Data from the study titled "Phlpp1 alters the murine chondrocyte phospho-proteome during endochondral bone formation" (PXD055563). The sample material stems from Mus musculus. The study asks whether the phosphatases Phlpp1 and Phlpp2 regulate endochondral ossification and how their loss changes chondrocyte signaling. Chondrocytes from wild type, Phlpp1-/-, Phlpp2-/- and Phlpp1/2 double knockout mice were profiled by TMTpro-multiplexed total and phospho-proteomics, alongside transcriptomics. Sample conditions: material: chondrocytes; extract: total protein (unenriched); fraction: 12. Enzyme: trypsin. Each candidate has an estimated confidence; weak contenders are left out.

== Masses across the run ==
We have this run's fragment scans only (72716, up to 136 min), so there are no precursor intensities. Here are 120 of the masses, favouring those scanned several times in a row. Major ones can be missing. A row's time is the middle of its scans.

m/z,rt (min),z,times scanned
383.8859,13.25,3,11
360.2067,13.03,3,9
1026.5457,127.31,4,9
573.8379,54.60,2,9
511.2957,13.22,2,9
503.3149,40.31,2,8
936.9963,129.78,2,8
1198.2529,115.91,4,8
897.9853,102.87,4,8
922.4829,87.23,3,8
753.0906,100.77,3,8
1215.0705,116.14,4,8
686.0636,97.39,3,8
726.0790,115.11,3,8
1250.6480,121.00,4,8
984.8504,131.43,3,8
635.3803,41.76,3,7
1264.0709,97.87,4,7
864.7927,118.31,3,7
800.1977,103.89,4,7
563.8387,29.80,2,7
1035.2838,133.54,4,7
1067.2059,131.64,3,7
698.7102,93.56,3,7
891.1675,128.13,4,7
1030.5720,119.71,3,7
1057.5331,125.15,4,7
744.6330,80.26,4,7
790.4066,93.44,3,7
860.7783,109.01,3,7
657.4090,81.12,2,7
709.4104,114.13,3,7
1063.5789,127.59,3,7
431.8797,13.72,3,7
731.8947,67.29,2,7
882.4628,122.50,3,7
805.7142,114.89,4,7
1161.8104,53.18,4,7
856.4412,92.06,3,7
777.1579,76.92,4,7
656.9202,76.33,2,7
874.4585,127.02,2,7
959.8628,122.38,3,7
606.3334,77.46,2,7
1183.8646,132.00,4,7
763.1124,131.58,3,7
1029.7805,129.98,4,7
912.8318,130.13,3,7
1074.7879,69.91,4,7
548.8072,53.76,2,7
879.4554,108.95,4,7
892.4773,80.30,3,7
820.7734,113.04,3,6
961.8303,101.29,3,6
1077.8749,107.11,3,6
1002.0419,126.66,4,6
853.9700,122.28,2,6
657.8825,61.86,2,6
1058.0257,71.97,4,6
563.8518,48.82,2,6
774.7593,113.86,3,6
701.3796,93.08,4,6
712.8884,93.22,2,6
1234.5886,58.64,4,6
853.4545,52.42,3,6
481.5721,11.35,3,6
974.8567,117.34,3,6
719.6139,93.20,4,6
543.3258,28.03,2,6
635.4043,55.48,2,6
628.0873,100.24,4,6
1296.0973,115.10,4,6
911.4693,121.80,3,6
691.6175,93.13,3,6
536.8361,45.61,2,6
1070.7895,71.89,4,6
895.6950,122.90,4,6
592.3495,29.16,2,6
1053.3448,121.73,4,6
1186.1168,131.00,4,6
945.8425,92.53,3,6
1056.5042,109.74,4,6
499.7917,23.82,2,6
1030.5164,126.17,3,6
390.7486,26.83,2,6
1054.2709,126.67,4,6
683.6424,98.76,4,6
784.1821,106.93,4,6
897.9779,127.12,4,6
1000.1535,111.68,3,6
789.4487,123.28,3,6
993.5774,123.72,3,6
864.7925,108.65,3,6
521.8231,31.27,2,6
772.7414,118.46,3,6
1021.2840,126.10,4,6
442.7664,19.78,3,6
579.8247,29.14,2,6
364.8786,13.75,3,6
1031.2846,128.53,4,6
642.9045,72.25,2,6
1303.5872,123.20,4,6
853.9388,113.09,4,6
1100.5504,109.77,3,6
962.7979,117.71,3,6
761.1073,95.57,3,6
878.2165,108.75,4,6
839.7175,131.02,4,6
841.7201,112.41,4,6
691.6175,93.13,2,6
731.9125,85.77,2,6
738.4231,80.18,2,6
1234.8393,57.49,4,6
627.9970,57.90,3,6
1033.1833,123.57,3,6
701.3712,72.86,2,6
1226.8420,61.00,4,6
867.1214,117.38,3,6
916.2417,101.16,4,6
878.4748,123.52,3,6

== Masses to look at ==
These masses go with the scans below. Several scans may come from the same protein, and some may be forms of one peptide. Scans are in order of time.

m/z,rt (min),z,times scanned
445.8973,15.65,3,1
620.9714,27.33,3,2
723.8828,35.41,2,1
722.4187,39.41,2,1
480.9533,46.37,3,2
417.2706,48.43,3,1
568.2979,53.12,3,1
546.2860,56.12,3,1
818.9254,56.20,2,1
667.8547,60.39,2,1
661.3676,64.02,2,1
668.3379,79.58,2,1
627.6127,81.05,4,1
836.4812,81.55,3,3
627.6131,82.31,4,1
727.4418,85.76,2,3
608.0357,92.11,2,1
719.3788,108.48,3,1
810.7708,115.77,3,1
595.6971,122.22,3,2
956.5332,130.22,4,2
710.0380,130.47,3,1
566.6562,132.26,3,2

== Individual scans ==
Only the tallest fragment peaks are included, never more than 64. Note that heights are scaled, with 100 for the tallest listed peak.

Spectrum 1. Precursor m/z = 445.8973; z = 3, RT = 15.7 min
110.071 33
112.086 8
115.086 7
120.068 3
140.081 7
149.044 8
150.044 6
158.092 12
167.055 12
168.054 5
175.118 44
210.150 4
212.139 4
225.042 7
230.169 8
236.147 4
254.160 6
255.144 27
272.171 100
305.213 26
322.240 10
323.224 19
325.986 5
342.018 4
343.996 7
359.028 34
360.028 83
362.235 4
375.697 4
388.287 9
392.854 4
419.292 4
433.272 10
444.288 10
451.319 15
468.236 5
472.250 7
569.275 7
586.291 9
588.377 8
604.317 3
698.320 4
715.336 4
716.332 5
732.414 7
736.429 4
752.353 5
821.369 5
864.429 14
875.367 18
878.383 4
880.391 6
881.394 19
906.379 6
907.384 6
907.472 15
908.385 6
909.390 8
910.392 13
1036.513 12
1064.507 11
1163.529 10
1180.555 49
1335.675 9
Interpreted peaks: [(112.086, "R-NH3 immonium"), (158.092, "y1-NH3"), (175.118, "y1"), (254.160, "y2-H2O"), (255.144, "y2-NH3"), (272.171, "y2"), (305.213, "cleaved tag"), (375.697, "b3^2"), (468.236, "b5^2"), (472.250, "y4"), (586.291, "y5"), (604.317, "b2-NH3"), (715.336, "y6"), (864.429, "b4"), (875.367, "y7"), (1036.513, "a6"), (1064.507, "b6"), (1335.675, "p")]
Best candidate: (tmtpro)-RC(cam)ENAEPR (confidence 99%)
Protein: Pre-mRNA-processing factor 6 (Prpf6, Q91YR7)

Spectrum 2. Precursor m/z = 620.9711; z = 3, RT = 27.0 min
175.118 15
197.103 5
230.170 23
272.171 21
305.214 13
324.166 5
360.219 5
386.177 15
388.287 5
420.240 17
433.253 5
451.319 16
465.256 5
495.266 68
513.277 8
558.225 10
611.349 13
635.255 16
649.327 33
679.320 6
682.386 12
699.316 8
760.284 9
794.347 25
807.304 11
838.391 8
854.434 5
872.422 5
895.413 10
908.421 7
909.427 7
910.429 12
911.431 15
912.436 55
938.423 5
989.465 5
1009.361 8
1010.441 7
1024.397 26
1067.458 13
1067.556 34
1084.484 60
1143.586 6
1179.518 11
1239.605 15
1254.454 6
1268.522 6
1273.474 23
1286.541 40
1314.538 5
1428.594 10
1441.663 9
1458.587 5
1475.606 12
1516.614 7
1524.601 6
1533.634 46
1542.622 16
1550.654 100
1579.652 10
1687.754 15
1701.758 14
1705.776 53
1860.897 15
Interpreted peaks: [(305.214, "cleaved tag"), (420.240, "b1"), (451.319, "y1"), (611.349, "y2"), (679.320, "b4"), (682.386, "y3"), (794.347, "b5"), (854.434, "y5"), (989.465, "b7-H2O"), (1067.556, "y7"), (1179.518, "b9"), (1239.605, "y9"), (1441.663, "y11"), (1860.897, "p")]
Best candidate: (tmtpro)-DSDGDGRGDAC(cam)K(tmtpro) (confidence 99%)
Protein: Thrombospondin-1 (Thbs1, P35441)

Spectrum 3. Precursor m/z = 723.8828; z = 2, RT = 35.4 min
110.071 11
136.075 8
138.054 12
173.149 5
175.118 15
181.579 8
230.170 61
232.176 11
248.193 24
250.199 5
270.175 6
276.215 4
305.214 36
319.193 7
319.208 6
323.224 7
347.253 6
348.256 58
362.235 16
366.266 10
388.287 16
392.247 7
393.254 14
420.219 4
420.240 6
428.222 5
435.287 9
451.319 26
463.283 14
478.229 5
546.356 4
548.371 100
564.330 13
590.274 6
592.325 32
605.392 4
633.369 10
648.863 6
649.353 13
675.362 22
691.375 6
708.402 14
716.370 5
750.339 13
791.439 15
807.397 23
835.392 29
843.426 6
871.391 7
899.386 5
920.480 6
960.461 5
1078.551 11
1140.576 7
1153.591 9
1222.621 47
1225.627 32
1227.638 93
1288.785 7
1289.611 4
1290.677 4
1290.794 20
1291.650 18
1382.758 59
Interpreted peaks: [(305.214, "cleaved tag"), (362.235, "b1"), (428.222, "y4^2"), (435.287, "a2"), (451.319, "y1"), (463.283, "b2"), (548.371, "y2"), (564.330, "a3"), (592.325, "b3"), (675.362, "b4-CH4SO"), (691.375, "y3-NH3"), (708.402, "y3"), (791.439, "y4-CH4SO"), (835.392, "b5-CH4SO"), (871.391, "a5"), (899.386, "b5"), (920.480, "y5-CH4SO")]
Best candidate: (tmtpro)-GTEM(ox)C(cam)PK(tmtpro) (confidence 99%)
Protein: Pre-mRNA-processing factor 6 (Prpf6, Q91YR7)

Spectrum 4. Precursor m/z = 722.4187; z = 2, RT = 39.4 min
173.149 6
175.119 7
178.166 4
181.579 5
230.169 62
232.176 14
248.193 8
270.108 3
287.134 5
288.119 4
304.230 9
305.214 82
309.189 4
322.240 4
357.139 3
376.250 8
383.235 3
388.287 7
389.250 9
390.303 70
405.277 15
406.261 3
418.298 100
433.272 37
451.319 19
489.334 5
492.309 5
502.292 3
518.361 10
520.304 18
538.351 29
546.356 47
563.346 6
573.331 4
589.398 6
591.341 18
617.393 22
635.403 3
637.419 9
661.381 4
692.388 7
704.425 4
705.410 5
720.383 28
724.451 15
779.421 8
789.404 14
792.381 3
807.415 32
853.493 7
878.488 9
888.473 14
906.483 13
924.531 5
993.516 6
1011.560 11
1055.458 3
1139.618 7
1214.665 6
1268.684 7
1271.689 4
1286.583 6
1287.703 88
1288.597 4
Interpreted peaks: [(270.108, "internal SAE-H2O"), (288.119, "internal SAE"), (305.214, "cleaved tag"), (405.277, "a1"), (433.272, "b1"), (451.319, "y1"), (492.309, "a2"), (502.292, "b2-H2O"), (520.304, "b2"), (538.351, "y2"), (563.346, "a3"), (573.331, "b3-H2O"), (591.341, "b3"), (637.419, "y3"), (692.388, "a4"), (720.383, "b4"), (724.451, "y4"), (779.421, "a5"), (789.404, "b5-H2O"), (807.415, "b5"), (853.493, "y5"), (878.488, "a6"), (888.473, "b6-H2O"), (906.483, "b6"), (924.531, "y6"), (993.516, "b7"), (1011.560, "y7")]
Best candidate: (tmtpro)-QSAESVSK(tmtpro) (confidence 99%)
Protein: Mitochondrial import inner membrane translocase subunit TIM44 (Timm44, O35857)

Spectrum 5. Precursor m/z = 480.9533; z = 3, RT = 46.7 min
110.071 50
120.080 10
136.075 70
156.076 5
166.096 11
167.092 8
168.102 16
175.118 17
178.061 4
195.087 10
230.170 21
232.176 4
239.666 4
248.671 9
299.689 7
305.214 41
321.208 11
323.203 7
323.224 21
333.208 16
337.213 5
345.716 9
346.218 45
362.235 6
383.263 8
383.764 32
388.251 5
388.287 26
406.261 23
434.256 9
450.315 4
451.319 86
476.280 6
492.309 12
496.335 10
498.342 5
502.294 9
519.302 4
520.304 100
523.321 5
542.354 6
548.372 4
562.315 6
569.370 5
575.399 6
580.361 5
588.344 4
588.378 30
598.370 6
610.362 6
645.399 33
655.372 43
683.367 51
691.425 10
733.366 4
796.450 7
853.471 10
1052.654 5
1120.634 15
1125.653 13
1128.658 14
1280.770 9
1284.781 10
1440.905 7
Interpreted peaks: [(110.071, "H immonium"), (136.075, "Y immonium"), (167.092, "internal GH-CO"), (195.087, "internal GH"), (305.214, "cleaved tag"), (323.203, "y3^2"), (406.261, "b1"), (451.319, "y1"), (492.309, "a2"), (502.294, "b2-H2O"), (520.304, "b2"), (588.378, "y2"), (645.399, "y3"), (655.372, "a3"), (683.367, "b3"), (796.450, "b4"), (853.471, "b5")]
Best candidate: (tmtpro)-TNYIGHK(tmtpro) (confidence 99%)
Protein: Thrombospondin-1 (Thbs1, P35441)

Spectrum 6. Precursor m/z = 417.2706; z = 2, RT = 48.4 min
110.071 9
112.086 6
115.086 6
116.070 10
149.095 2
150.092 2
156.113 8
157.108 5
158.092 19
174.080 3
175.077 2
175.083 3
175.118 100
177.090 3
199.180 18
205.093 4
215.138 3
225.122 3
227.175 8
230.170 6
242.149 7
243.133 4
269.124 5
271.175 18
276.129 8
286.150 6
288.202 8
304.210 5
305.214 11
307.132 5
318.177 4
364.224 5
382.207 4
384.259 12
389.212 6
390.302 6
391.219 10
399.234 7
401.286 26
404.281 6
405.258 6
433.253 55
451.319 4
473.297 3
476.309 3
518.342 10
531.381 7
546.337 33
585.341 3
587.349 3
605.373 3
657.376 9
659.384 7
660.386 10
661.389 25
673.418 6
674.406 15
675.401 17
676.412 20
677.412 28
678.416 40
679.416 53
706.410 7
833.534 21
Interpreted peaks: none
Best candidate: no confident match

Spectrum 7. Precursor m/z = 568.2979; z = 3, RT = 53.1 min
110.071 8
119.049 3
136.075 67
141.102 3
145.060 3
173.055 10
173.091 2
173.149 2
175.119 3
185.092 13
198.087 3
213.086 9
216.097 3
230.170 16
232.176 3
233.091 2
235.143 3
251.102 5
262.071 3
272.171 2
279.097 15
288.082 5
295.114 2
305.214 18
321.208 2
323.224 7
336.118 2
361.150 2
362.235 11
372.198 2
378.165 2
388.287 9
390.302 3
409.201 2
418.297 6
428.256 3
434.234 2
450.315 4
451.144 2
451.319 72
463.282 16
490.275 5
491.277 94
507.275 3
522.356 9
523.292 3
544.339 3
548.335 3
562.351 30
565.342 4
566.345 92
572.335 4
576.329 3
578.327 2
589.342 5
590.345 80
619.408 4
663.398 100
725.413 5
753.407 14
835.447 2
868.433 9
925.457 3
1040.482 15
Interpreted peaks: [(136.075, "Y immonium"), (145.060, "internal DG-CO"), (173.055, "internal DG"), (185.092, "internal DP-CO"), (213.086, "internal DP"), (251.102, "internal YD-CO"), (279.097, "internal YD"), (288.082, "internal DGD"), (305.214, "cleaved tag"), (336.118, "internal YDG"), (362.235, "b1"), (378.165, "internal VYD"), (451.144, "internal YDGD"), (451.319, "y1"), (463.282, "a2"), (491.277, "b2"), (548.335, "y2-H2O"), (562.351, "a3"), (566.345, "y2"), (572.335, "b3-H2O"), (590.345, "b3"), (663.398, "y3"), (725.413, "a4"), (753.407, "b4"), (835.447, "y5"), (868.433, "b5"), (925.457, "b6"), (1040.482, "b7")]
Best candidate: (tmtpro)-GEVYDGDPDK(tmtpro) (confidence 99%)
Protein: Mitochondrial import inner membrane translocase subunit TIM44 (Timm44, O35857)

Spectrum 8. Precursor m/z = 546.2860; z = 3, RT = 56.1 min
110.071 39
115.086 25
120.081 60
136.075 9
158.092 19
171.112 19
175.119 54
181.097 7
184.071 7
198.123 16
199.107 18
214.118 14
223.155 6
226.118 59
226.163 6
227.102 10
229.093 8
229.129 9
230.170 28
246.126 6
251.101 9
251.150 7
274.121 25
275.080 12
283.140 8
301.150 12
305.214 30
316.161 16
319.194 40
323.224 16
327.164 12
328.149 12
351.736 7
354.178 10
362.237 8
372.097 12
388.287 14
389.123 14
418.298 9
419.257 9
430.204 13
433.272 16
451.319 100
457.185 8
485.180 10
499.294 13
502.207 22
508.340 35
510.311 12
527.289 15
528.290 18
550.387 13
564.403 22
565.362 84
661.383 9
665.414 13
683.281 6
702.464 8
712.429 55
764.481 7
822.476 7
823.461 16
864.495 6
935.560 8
Interpreted peaks: [(120.081, "F immonium"), (226.163, "y1^2"), (246.126, "a2"), (274.121, "b2"), (305.214, "cleaved tag"), (327.164, "internal TPQ"), (389.123, "internal C(cam)NN"), (430.204, "internal PQFG"), (451.319, "y1"), (485.180, "b4-NH3"), (502.207, "b4"), (508.340, "y2"), (565.362, "y3"), (683.281, "b6-NH3"), (712.429, "y4"), (823.461, "y5-NH3")]
Best candidate: LC(cam)NNPTPQFGGK(tmtpro) (confidence 99%)
Protein: Thrombospondin-1 (Thbs1, P35441)

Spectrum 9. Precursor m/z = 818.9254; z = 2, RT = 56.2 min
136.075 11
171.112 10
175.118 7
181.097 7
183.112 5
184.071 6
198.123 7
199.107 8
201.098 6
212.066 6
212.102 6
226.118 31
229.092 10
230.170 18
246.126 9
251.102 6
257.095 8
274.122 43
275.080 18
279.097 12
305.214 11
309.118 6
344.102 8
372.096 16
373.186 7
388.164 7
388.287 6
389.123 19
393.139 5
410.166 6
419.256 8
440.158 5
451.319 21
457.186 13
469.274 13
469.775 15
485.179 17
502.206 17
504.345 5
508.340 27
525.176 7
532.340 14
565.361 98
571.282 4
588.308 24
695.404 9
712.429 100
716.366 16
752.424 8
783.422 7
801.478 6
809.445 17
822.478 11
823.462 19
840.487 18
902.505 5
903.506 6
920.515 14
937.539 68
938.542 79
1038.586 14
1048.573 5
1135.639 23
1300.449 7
The same neutral mass as scan 8, in a different charge state and at about the same time. The peaks in common include scan 8's b2, b4, y1, y2, y3 and y4.
Interpreted peaks: [(171.112, "internal PT-CO"), (181.097, "internal PT-H2O"), (198.123, "internal PQ-CO"), (199.107, "internal PT"), (201.098, "internal NN-CO"), (212.102, "internal NP"), (226.118, "internal PQ"), (229.092, "internal NN"), (246.126, "a2"), (274.122, "b2"), (275.080, "internal C(cam)N"), (305.214, "cleaved tag"), (373.186, "internal PQF"), (388.164, "b3"), (389.123, "internal C(cam)NN"), (451.319, "y1"), (469.274, "y6^2"), (469.775, "y6^2 M+1"), (485.179, "b4-NH3"), (502.206, "b4"), (508.340, "y2"), (565.361, "y3"), (571.282, "internal PTPQF"), (695.404, "y4-NH3"), (712.429, "y4"), (823.462, "y5-NH3"), (840.487, "y5"), (920.515, "y6-NH3"), (937.539, "y6"), (938.542, "y6 M+1"), (1038.586, "y7"), (1135.639, "y8")]
Best candidate: LC(cam)NNPTPQFGGK(tmtpro) (confidence 99%)
Protein: Thrombospondin-1 (Thbs1, P35441)

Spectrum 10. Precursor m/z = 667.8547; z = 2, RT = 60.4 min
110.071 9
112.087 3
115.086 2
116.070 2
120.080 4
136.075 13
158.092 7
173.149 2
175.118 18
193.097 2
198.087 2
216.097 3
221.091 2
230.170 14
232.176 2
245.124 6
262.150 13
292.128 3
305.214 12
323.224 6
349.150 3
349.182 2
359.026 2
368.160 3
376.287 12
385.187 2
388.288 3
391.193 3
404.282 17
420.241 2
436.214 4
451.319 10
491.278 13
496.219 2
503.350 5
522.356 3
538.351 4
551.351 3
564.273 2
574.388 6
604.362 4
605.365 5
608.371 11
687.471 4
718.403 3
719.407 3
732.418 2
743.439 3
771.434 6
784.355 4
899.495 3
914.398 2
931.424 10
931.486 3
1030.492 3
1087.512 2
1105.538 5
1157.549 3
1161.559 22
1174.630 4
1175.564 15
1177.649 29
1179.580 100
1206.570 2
Interpreted peaks: [(112.087, "R-NH3 immonium"), (120.080, "F immonium"), (136.075, "Y immonium"), (158.092, "y1-NH3"), (175.118, "y1"), (245.124, "y2-NH3"), (262.150, "y2"), (305.214, "cleaved tag"), (349.150, "internal GYQ"), (349.182, "y3"), (368.160, "internal FGY"), (376.287, "a1"), (404.282, "b1"), (436.214, "y4"), (496.219, "internal FGYQ"), (551.351, "b2"), (564.273, "y5"), (608.371, "b3"), (743.439, "a4"), (771.434, "b4"), (784.355, "y7"), (899.495, "b5"), (914.398, "y8-NH3"), (931.424, "y8")]
Best candidate: (tmtpro)-VFGYQSSSR (confidence 99%)
Protein: Thrombospondin-1 (Thbs1, P35441) (or a close relative)

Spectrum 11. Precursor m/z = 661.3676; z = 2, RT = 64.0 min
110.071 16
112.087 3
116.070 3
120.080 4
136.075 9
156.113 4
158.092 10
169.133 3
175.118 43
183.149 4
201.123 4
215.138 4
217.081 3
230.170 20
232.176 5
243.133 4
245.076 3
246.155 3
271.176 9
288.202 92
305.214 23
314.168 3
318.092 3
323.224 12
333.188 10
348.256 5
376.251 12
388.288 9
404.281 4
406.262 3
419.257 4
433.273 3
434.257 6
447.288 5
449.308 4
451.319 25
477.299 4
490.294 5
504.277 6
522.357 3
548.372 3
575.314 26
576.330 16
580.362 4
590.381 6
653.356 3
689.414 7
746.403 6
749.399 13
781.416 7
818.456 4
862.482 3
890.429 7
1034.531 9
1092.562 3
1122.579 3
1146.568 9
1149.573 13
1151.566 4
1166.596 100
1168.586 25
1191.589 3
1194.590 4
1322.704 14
Interpreted peaks: [(112.087, "R-NH3 immonium"), (158.092, "y1-NH3"), (175.118, "y1"), (271.176, "y2-NH3"), (288.202, "y2"), (305.214, "cleaved tag"), (314.168, "internal AEL"), (348.256, "a1"), (376.251, "b1"), (447.288, "b2"), (504.277, "y4"), (576.330, "b3"), (689.414, "b4"), (746.403, "y6"), (818.456, "b5"), (1034.531, "b7")]
Best candidate: (tmtpro)-AAELETDIR (confidence 99%)
Protein: Pre-mRNA-processing factor 6 (Prpf6, Q91YR7)
Likely interfering peptide: (tmtpro)-ELSDLESAR (2+), giving y2 246.155, y3 333.188, y5 575.314, b4 749.399, b5 862.482

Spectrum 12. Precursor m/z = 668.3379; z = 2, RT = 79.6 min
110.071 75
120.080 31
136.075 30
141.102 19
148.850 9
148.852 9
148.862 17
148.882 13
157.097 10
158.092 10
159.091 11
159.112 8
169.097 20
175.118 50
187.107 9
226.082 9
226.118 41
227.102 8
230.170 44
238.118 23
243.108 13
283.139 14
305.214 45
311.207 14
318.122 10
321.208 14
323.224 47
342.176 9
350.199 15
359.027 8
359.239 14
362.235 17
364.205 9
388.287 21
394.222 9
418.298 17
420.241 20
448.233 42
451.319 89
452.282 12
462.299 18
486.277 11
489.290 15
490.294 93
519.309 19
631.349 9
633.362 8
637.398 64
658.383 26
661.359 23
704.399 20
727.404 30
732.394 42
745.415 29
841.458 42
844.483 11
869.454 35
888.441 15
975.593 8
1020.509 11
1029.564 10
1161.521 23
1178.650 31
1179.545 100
Interpreted peaks: none
Best candidate: not identified
Some peaks fit a peptide that may have been co-isolated: (tmtpro)-GQPASVGQPAGIWK(tmtpro) (3+), giving y1 451.319, b2 490.294, y2 637.398, b4 658.383, b5 745.415, b6 844.483, y6 975.593, b8 1029.564

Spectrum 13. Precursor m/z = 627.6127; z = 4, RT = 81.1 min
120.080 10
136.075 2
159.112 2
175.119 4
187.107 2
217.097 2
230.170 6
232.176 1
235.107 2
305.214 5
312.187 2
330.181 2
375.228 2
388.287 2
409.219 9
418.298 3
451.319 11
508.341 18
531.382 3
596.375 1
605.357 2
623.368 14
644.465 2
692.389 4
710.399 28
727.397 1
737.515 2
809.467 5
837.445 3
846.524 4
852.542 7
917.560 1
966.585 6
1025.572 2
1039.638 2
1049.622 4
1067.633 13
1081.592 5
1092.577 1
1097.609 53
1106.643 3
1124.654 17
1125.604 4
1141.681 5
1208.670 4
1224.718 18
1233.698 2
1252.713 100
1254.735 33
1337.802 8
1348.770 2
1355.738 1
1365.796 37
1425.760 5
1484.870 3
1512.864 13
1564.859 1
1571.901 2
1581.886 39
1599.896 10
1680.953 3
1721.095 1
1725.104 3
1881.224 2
Interpreted peaks: [(120.080, "F immonium"), (159.112, "internal SV-CO"), (187.107, "internal SV"), (217.097, "internal FS-H2O"), (235.107, "internal FS"), (305.214, "cleaved tag"), (312.187, "y3^2"), (451.319, "y1"), (508.341, "y2"), (605.357, "y3-H2O"), (623.368, "y3"), (692.389, "y10^2"), (710.399, "y4"), (737.515, "b1"), (809.467, "y5"), (852.542, "b2"), (966.585, "b3"), (1039.638, "a4"), (1049.622, "b4-H2O"), (1067.633, "b4"), (1106.643, "b5-H2O"), (1124.654, "b5"), (1125.604, "y8-NH3"), (1224.718, "a6"), (1252.713, "b6"), (1337.802, "a7"), (1348.770, "b7-NH3"), (1365.796, "b7"), (1484.870, "a8"), (1512.864, "b8"), (1571.901, "a9"), (1581.886, "b9-H2O"), (1599.896, "b9"), (1680.953, "b10-H2O")]
Best candidate: (tmtpro)-K(tmtpro)DNTGQIFSVVSN(deam)GK(tmtpro) (confidence 99%)
Protein: Thrombospondin-1 (Thbs1, P35441)

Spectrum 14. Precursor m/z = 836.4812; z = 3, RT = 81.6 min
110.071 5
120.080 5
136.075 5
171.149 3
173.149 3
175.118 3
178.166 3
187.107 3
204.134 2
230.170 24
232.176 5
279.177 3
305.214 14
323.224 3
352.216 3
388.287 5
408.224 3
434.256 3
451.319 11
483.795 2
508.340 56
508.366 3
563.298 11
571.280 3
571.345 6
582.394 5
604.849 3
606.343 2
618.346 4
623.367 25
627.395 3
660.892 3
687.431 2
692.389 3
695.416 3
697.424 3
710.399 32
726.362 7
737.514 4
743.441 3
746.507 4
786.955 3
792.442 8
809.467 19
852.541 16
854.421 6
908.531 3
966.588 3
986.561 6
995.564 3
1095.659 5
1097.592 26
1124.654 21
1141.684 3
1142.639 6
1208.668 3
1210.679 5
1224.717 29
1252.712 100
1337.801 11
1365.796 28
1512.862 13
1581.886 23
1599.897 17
The same neutral mass as scan 13, in a different charge state. Recurring here: scan 13's b8, b9, y1, y2, y3, y4, y5 and y10^2.
Interpreted peaks: [(120.080, "F immonium"), (187.107, "internal SV"), (305.214, "cleaved tag"), (451.319, "y1"), (483.795, "b3^2"), (508.340, "y2"), (606.343, "y3-NH3"), (618.346, "b6-NH3^2"), (623.367, "y3"), (692.389, "y10^2"), (710.399, "y4"), (737.514, "b1"), (792.442, "y5-NH3"), (809.467, "y5"), (852.541, "b2"), (908.531, "y6"), (966.588, "b3"), (995.564, "y7"), (1124.654, "b5"), (1142.639, "y8"), (1224.717, "a6"), (1252.712, "b6"), (1337.801, "a7"), (1365.796, "b7"), (1512.862, "b8"), (1581.886, "b9-H2O"), (1599.897, "b9")]
Best candidate: (tmtpro)-K(tmtpro)DNTGQIFSVVSN(deam)GK(tmtpro) (confidence 99%)
Protein: Thrombospondin-1 (Thbs1, P35441)

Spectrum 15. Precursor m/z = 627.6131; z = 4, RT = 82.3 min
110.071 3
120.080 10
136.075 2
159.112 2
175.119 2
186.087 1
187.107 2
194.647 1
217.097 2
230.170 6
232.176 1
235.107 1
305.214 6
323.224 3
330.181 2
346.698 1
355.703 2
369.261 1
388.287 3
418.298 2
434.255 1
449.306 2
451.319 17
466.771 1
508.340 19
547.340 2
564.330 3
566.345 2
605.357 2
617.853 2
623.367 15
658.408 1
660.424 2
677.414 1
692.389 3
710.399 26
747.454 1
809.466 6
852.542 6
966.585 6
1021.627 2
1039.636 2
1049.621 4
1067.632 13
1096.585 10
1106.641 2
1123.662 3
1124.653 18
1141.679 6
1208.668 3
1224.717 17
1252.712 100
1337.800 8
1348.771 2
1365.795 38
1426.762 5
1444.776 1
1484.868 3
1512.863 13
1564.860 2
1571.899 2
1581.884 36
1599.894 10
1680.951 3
Same neutral mass as scan 14, in a different charge state. The peaks in common include scan 14's b8, b9, y1, y2, y3, y4, y5 and y10^2.
Interpreted peaks: [(120.080, "F immonium"), (159.112, "internal SV-CO"), (186.087, "internal GQ"), (187.107, "internal SV"), (217.097, "internal FS-H2O"), (235.107, "internal FS"), (305.214, "cleaved tag"), (346.698, "y4-H2O^2"), (355.703, "y4^2"), (369.261, "b1^2"), (451.319, "y1"), (508.340, "y2"), (605.357, "y3-H2O"), (617.853, "b6-H2O^2"), (623.367, "y3"), (692.389, "y10^2"), (710.399, "y4"), (809.466, "y5"), (852.542, "b2"), (966.585, "b3"), (1039.636, "a4"), (1049.621, "b4-H2O"), (1067.632, "b4"), (1106.641, "b5-H2O"), (1124.653, "b5"), (1224.717, "a6"), (1252.712, "b6"), (1337.800, "a7"), (1348.771, "b7-NH3"), (1365.795, "b7"), (1484.868, "a8"), (1512.863, "b8"), (1571.899, "a9"), (1581.884, "b9-H2O"), (1599.894, "b9"), (1680.951, "b10-H2O")]
Best candidate: (tmtpro)-K(tmtpro)DNTGQIFSVVSN(deam)GK(tmtpro) (confidence 99%)
Protein: Thrombospondin-1 (Thbs1, P35441)

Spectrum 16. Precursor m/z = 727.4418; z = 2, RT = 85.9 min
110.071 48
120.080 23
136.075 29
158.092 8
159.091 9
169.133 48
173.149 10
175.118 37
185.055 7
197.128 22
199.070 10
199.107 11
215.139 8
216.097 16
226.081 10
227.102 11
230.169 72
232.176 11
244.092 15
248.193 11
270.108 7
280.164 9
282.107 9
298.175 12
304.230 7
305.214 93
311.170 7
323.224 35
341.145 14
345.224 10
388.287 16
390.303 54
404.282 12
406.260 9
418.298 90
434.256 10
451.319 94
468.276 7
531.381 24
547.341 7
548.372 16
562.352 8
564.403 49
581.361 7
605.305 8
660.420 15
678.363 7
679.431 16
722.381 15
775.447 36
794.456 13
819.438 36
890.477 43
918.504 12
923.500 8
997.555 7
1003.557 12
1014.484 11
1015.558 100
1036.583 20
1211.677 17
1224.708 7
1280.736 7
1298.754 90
Interpreted peaks: [(305.214, "cleaved tag"), (390.303, "a1"), (418.298, "b1"), (451.319, "y1"), (531.381, "b2"), (564.403, "y2"), (660.420, "b3"), (679.431, "y3"), (775.447, "b4"), (794.456, "y4"), (890.477, "b5"), (923.500, "y5"), (1003.557, "b6"), (1036.583, "y6")]
Best candidate: (tmtpro)-ILEDDLK(tmtpro) (confidence 99%)
Protein: ATP-binding cassette sub-family E member 1 (Abce1, P61222)

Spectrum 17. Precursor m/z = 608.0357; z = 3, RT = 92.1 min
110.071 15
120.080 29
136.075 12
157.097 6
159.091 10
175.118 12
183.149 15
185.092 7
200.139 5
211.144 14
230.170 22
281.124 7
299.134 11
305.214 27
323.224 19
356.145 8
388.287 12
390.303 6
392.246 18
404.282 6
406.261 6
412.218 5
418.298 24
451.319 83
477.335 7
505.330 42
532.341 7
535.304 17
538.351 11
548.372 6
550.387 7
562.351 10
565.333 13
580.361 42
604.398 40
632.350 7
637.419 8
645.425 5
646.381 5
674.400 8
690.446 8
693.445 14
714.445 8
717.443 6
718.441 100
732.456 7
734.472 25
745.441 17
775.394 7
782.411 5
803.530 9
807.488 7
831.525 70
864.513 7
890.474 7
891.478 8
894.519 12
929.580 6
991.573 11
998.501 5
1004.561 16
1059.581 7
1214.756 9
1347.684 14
Interpreted peaks: [(157.097, "internal PS-CO"), (183.149, "internal LP-CO"), (185.092, "internal PS"), (211.144, "internal LP"), (281.124, "internal PSN-H2O"), (299.134, "internal PSN"), (305.214, "cleaved tag"), (392.246, "b1"), (412.218, "internal NLPS"), (451.319, "y1"), (477.335, "a2"), (505.330, "b2"), (562.351, "y2-H2O"), (580.361, "y2"), (604.398, "b3"), (690.446, "a4"), (693.445, "y3"), (718.441, "b4"), (803.530, "a5"), (807.488, "y4"), (831.525, "b5"), (894.519, "y5"), (991.573, "y6")]
Best candidate: (tmtpro)-SIVNLPSNLEK(tmtpro) (confidence 99%)
Protein: ATP-binding cassette sub-family E member 1 (Abce1, P61222)

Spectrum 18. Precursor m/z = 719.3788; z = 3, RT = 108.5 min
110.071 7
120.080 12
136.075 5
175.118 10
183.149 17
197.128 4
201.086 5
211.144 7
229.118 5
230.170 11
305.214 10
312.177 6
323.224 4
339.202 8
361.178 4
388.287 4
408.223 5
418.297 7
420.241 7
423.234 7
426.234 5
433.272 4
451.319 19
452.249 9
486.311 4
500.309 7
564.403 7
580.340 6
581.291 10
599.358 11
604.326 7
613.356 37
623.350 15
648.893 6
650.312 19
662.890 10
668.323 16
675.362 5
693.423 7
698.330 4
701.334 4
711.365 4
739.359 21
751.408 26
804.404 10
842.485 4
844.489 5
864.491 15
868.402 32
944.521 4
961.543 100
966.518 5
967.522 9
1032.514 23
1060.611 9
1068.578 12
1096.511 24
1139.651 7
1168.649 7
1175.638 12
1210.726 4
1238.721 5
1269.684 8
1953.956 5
Interpreted peaks: [(120.080, "F immonium"), (175.118, "y1"), (183.149, "internal PI-CO"), (197.128, "internal VP"), (201.086, "internal AE"), (211.144, "internal PI"), (229.118, "internal LD"), (305.214, "cleaved tag"), (312.177, "y5^2"), (339.202, "internal PIQ"), (423.234, "y3"), (426.234, "internal PIQS"), (452.249, "b1"), (581.291, "b2"), (604.326, "b3-CH4SO"), (623.350, "y5"), (650.312, "b3-H2O"), (668.323, "b3"), (675.362, "b4-CH4SO"), (711.365, "a4"), (739.359, "b4"), (751.408, "y6"), (804.404, "b5-CH4SO"), (864.491, "y7"), (868.402, "b5"), (944.521, "y8-NH3"), (961.543, "y8"), (1032.514, "b7-CH4SO"), (1060.611, "y9"), (1096.511, "b7"), (1175.638, "y10")]
Best candidate: (tmtpro)-M(ox)ESAELDVPIQSIFTR (confidence 99%)
Protein: Thrombospondin-1 (Thbs1, P35441)

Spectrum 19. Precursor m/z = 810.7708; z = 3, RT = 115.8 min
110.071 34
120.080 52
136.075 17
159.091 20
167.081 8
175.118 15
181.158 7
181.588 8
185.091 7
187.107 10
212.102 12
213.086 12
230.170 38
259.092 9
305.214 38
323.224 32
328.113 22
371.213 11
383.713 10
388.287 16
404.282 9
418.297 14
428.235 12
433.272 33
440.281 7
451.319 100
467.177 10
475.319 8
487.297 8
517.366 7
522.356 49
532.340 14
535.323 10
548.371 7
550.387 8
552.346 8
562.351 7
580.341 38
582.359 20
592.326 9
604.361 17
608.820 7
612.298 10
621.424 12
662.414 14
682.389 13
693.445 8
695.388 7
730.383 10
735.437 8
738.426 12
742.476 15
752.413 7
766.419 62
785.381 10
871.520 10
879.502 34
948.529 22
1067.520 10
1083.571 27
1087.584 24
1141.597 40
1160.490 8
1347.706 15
Interpreted peaks: [(120.080, "F immonium"), (159.091, "W immonium"), (185.091, "internal PD-CO"), (212.102, "internal NP"), (213.086, "internal PD"), (305.214, "cleaved tag"), (328.113, "internal PDD"), (433.272, "b1"), (451.319, "y1"), (522.356, "y2"), (552.346, "a2"), (580.341, "b2"), (621.424, "y3"), (738.426, "a3"), (766.419, "b3"), (879.502, "b4"), (948.529, "y6"), (1141.597, "b6")]
Best candidate: (tmtpro)-QFWIFDVQNPDDVAK(tmtpro) (confidence 99%)
Protein: Platelet glycoprotein 4 (Cd36, Q08857)
Likely interfering peptide: (tmtpro)-GLGPIEEDTILVIDPNK(tmtpro) (3+), giving b2 475.319, b3 532.340, y3 662.414, b5 742.476, b6 871.520

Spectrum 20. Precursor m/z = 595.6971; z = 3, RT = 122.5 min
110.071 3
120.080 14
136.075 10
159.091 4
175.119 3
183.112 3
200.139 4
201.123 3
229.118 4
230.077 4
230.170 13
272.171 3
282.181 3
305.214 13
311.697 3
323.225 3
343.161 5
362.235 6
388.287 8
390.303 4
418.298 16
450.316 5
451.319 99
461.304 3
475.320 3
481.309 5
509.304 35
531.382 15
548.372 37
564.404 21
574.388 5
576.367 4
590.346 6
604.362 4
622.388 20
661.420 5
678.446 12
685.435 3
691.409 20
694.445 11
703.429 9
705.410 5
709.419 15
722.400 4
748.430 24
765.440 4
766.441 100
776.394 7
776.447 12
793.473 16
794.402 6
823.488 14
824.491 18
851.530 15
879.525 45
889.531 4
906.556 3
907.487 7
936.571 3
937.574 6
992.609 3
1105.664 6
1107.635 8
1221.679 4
Interpreted peaks: [(120.080, "F immonium"), (183.112, "internal LS-H2O"), (201.123, "internal LS"), (229.118, "internal LD"), (230.077, "internal DN"), (305.214, "cleaved tag"), (343.161, "internal LDN"), (362.235, "b1"), (451.319, "y1"), (481.309, "a2"), (509.304, "b2"), (564.404, "y2"), (622.388, "b3"), (661.420, "y3-NH3"), (678.446, "y3"), (691.409, "b4-H2O"), (709.419, "b4"), (748.430, "b5-H2O"), (766.441, "b5"), (776.447, "y4-NH3"), (793.473, "y4"), (851.530, "a6"), (879.525, "b6"), (889.531, "y5-NH3"), (906.556, "y5"), (992.609, "b7"), (1107.635, "b8"), (1221.679, "b9")]
Best candidate: (tmtpro)-GFLSGLLDNIK(tmtpro) (confidence 99%)
Protein: Mitochondrial import inner membrane translocase subunit TIM44 (Timm44, O35857)

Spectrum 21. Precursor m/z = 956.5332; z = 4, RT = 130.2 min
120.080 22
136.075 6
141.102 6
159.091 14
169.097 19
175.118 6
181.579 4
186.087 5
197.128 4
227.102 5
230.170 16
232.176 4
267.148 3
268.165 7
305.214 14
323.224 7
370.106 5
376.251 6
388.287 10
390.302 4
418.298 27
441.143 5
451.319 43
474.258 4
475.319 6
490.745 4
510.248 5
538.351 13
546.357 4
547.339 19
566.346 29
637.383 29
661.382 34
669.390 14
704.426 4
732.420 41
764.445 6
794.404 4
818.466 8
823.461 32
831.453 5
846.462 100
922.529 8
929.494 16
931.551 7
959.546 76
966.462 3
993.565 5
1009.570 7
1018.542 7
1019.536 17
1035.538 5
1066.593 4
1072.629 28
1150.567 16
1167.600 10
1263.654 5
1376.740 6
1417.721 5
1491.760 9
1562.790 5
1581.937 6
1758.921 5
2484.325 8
Interpreted peaks: [(120.080, "F immonium"), (141.102, "internal PA-CO"), (159.091, "W immonium"), (169.097, "internal PA"), (186.087, "internal NA"), (197.128, "internal VP"), (268.165, "internal PAV"), (305.214, "cleaved tag"), (390.302, "a1"), (418.298, "b1"), (451.319, "y1"), (547.339, "b2"), (566.346, "y2"), (637.383, "y3"), (661.382, "b3"), (704.426, "a4"), (732.420, "b4"), (818.466, "a5"), (823.461, "y4"), (846.462, "b5"), (922.529, "y5"), (931.551, "a6"), (959.546, "b6"), (993.565, "y6"), (1035.538, "internal PDDK(tmtpro)FQ"), (1072.629, "b7"), (2484.325, "y16")]
Best candidate: (tmtpro)-IENANLIPAVPDDK(tmtpro)FQDLLDAVWADK(tmtpro) (confidence 99%)
Protein: Thrombospondin-1 (Thbs1, P35441)

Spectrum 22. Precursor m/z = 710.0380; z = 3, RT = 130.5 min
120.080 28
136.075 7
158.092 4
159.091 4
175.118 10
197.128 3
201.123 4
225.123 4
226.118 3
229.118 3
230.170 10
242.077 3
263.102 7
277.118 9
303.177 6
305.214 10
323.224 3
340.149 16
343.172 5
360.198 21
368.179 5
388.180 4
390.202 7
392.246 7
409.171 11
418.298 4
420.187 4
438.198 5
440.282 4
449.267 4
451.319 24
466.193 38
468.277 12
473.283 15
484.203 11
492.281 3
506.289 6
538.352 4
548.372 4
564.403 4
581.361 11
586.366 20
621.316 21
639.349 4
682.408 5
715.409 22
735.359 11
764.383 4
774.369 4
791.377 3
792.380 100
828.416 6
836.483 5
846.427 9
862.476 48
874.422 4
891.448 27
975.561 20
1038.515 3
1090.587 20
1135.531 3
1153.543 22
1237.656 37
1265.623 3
Interpreted peaks: [(120.080, "F immonium"), (158.092, "y1-NH3"), (175.118, "y1"), (201.123, "internal DI-CO"), (229.118, "internal DI"), (263.102, "internal FD"), (277.118, "internal FE"), (303.177, "y3"), (305.214, "cleaved tag"), (343.172, "y4-NH3"), (360.198, "y4"), (390.202, "internal IFE"), (392.246, "b1"), (449.267, "b2"), (473.283, "y5"), (506.289, "b3"), (586.366, "y6"), (621.316, "b4"), (715.409, "y7"), (735.359, "b5"), (764.383, "a6"), (774.369, "b6-H2O"), (792.380, "b6"), (862.476, "y8"), (874.422, "b7-NH3"), (891.448, "b7"), (975.561, "y9"), (1038.515, "b8"), (1090.587, "y10"), (1135.531, "b9-H2O"), (1153.543, "b9"), (1237.656, "y11")]
Best candidate: (tmtpro)-SGGDNGVFDIFELIGGAR (confidence 99%)
Protein: Thrombospondin-1 (Thbs1, P35441)

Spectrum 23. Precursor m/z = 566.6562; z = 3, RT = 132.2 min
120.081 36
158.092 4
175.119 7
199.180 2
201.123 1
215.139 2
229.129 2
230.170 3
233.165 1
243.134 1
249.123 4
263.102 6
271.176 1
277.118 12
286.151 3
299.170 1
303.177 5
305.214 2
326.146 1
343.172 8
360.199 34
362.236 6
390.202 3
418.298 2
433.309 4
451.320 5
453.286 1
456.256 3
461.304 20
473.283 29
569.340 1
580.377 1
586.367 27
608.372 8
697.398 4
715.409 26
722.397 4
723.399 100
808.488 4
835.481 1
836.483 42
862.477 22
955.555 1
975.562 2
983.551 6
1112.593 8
Compared with scan 22, this peptide measures about 430.15 Da lighter. Recurring here: scan 22's y1, y3, y4, y5, y6, y7, y8 and y9. Moved by the same mass: scan 22's b6 to 362.236 (b1 here), b7 to 461.304 (b2 here), b8 to 608.372 (b3 here), b9 to 723.399 (b4 here).
Interpreted peaks: [(120.081, "F immonium"), (158.092, "y1-NH3"), (175.119, "y1"), (215.139, "internal EL-CO"), (229.129, "y2-NH3"), (243.134, "internal EL"), (249.123, "internal FE-CO"), (263.102, "internal FD"), (277.118, "internal FE"), (286.151, "y3-NH3"), (299.170, "internal IGGA"), (303.177, "y3"), (305.214, "cleaved tag"), (343.172, "y4-NH3"), (360.199, "y4"), (362.236, "b1"), (390.202, "internal IFE"), (433.309, "a2"), (456.256, "y5-NH3"), (461.304, "b2"), (473.283, "y5"), (569.340, "y6-NH3"), (580.377, "a3"), (586.367, "y6"), (608.372, "b3"), (697.398, "y7-H2O"), (715.409, "y7"), (723.399, "b4"), (808.488, "a5"), (836.483, "b5"), (862.477, "y8"), (955.555, "a6"), (975.562, "y9"), (983.551, "b6"), (1112.593, "b7")]
Best candidate: (tmtpro)-GVFDIFELIGGAR (confidence 99%)
Protein: Thrombospondin-1 (Thbs1, P35441)

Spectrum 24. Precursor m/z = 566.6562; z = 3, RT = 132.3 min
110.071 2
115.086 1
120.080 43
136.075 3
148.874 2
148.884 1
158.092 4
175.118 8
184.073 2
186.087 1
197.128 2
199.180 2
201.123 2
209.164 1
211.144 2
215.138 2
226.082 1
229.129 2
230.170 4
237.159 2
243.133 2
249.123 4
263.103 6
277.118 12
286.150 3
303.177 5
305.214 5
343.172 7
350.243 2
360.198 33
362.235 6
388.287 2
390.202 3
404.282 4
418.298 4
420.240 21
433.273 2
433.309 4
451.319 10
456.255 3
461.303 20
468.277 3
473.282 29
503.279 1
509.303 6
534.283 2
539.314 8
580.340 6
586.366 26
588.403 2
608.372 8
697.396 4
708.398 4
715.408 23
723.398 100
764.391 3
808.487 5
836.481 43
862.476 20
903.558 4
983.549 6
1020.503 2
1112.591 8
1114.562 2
The same precursor as scan 23 and at about the same time. Shared peaks include scan 23's b7, y1, y3, y4, y5, y6, y7 and y8.
Interpreted peaks: [(120.080, "F immonium"), (158.092, "y1-NH3"), (175.118, "y1"), (186.087, "internal GGA"), (215.138, "internal EL-CO"), (229.129, "y2-NH3"), (243.133, "internal EL"), (249.123, "internal FE-CO"), (263.103, "internal FD"), (277.118, "internal FE"), (286.150, "y3-NH3"), (303.177, "y3"), (305.214, "cleaved tag"), (343.172, "y4-NH3"), (360.198, "y4"), (362.235, "b1"), (390.202, "internal IFE"), (433.309, "a2"), (456.255, "y5-NH3"), (461.303, "b2"), (473.282, "y5"), (586.366, "y6"), (608.372, "b3"), (697.396, "y7-H2O"), (715.408, "y7"), (723.398, "b4"), (808.487, "a5"), (836.481, "b5"), (862.476, "y8"), (983.549, "b6"), (1112.591, "b7")]
Best candidate: (tmtpro)-GVFDIFELIGGAR (confidence 99%)
Protein: Thrombospondin-1 (Thbs1, P35441)

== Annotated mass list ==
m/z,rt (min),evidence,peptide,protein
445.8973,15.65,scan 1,(tmtpro)-RC(cam)ENAEPR,Prpf6
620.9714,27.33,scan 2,(tmtpro)-DSDGDGRGDAC(cam)K(tmtpro),Thbs1
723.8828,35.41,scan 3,(tmtpro)-GTEM(ox)C(cam)PK(tmtpro),Prpf6
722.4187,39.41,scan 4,(tmtpro)-QSAESVSK(tmtpro),Timm44
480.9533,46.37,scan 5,(tmtpro)-TNYIGHK(tmtpro),Thbs1
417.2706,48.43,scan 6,no label,-
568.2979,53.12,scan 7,(tmtpro)-GEVYDGDPDK(tmtpro),Timm44
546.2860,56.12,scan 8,LC(cam)NNPTPQFGGK(tmtpro),Thbs1
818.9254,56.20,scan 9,LC(cam)NNPTPQFGGK(tmtpro),Thbs1
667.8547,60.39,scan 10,(tmtpro)-VFGYQSSSR,Thbs1 (or a close relative)
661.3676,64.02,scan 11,(tmtpro)-AAELETDIR,Prpf6
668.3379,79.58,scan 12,no label,-
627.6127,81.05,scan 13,(tmtpro)-K(tmtpro)DNTGQIFSVVSN(deam)GK(tmtpro),Thbs1
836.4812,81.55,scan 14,(tmtpro)-K(tmtpro)DNTGQIFSVVSN(deam)GK(tmtpro),Thbs1
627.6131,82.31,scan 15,(tmtpro)-K(tmtpro)DNTGQIFSVVSN(deam)GK(tmtpro),Thbs1
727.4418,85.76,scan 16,(tmtpro)-ILEDDLK(tmtpro),Abce1
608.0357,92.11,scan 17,(tmtpro)-SIVNLPSNLEK(tmtpro),Abce1
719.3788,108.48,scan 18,(tmtpro)-M(ox)ESAELDVPIQSIFTR,Thbs1
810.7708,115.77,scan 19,(tmtpro)-QFWIFDVQNPDDVAK(tmtpro),Cd36
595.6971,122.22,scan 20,(tmtpro)-GFLSGLLDNIK(tmtpro),Timm44
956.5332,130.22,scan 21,(tmtpro)-IENANLIPAVPDDK(tmtpro)FQDLLDAVWADK(tmtpro),Thbs1
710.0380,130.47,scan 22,(tmtpro)-SGGDNGVFDIFELIGGAR,Thbs1
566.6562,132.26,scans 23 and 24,(tmtpro)-GVFDIFELIGGAR,Thbs1

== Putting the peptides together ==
- Scans 1, 3 and 11: 3 peptides of Pre-mRNA-processing factor 6 (Prpf6, Q91YR7). These scans cover residues 335-341, 379-387 and 900-907 of its 941 residues.
- Scans 2, 5, 8, 9, 10, 13, 14, 15, 18, 21, 22, 23 and 24: 9 peptides of Thrombospondin-1 (Thbs1, P35441). These scans cover residues 24-41, 61-86, 110-124, 174-189, 256-262, 518-529, 920-931 and 1026-1034 of its 1170 residues. 1 of the peptides could also come from a close relative.
- Scans 4, 7 and 20: 3 peptides of Mitochondrial import inner membrane translocase subunit TIM44 (Timm44, O35857). These scans cover residues 58-68, 158-165 and 406-415 of its 452 residues.
- Scans 16 and 17: 2 peptides of ATP-binding cassette sub-family E member 1 (Abce1, P61222). These scans cover residues 71-81 and 159-165 of its 599 residues.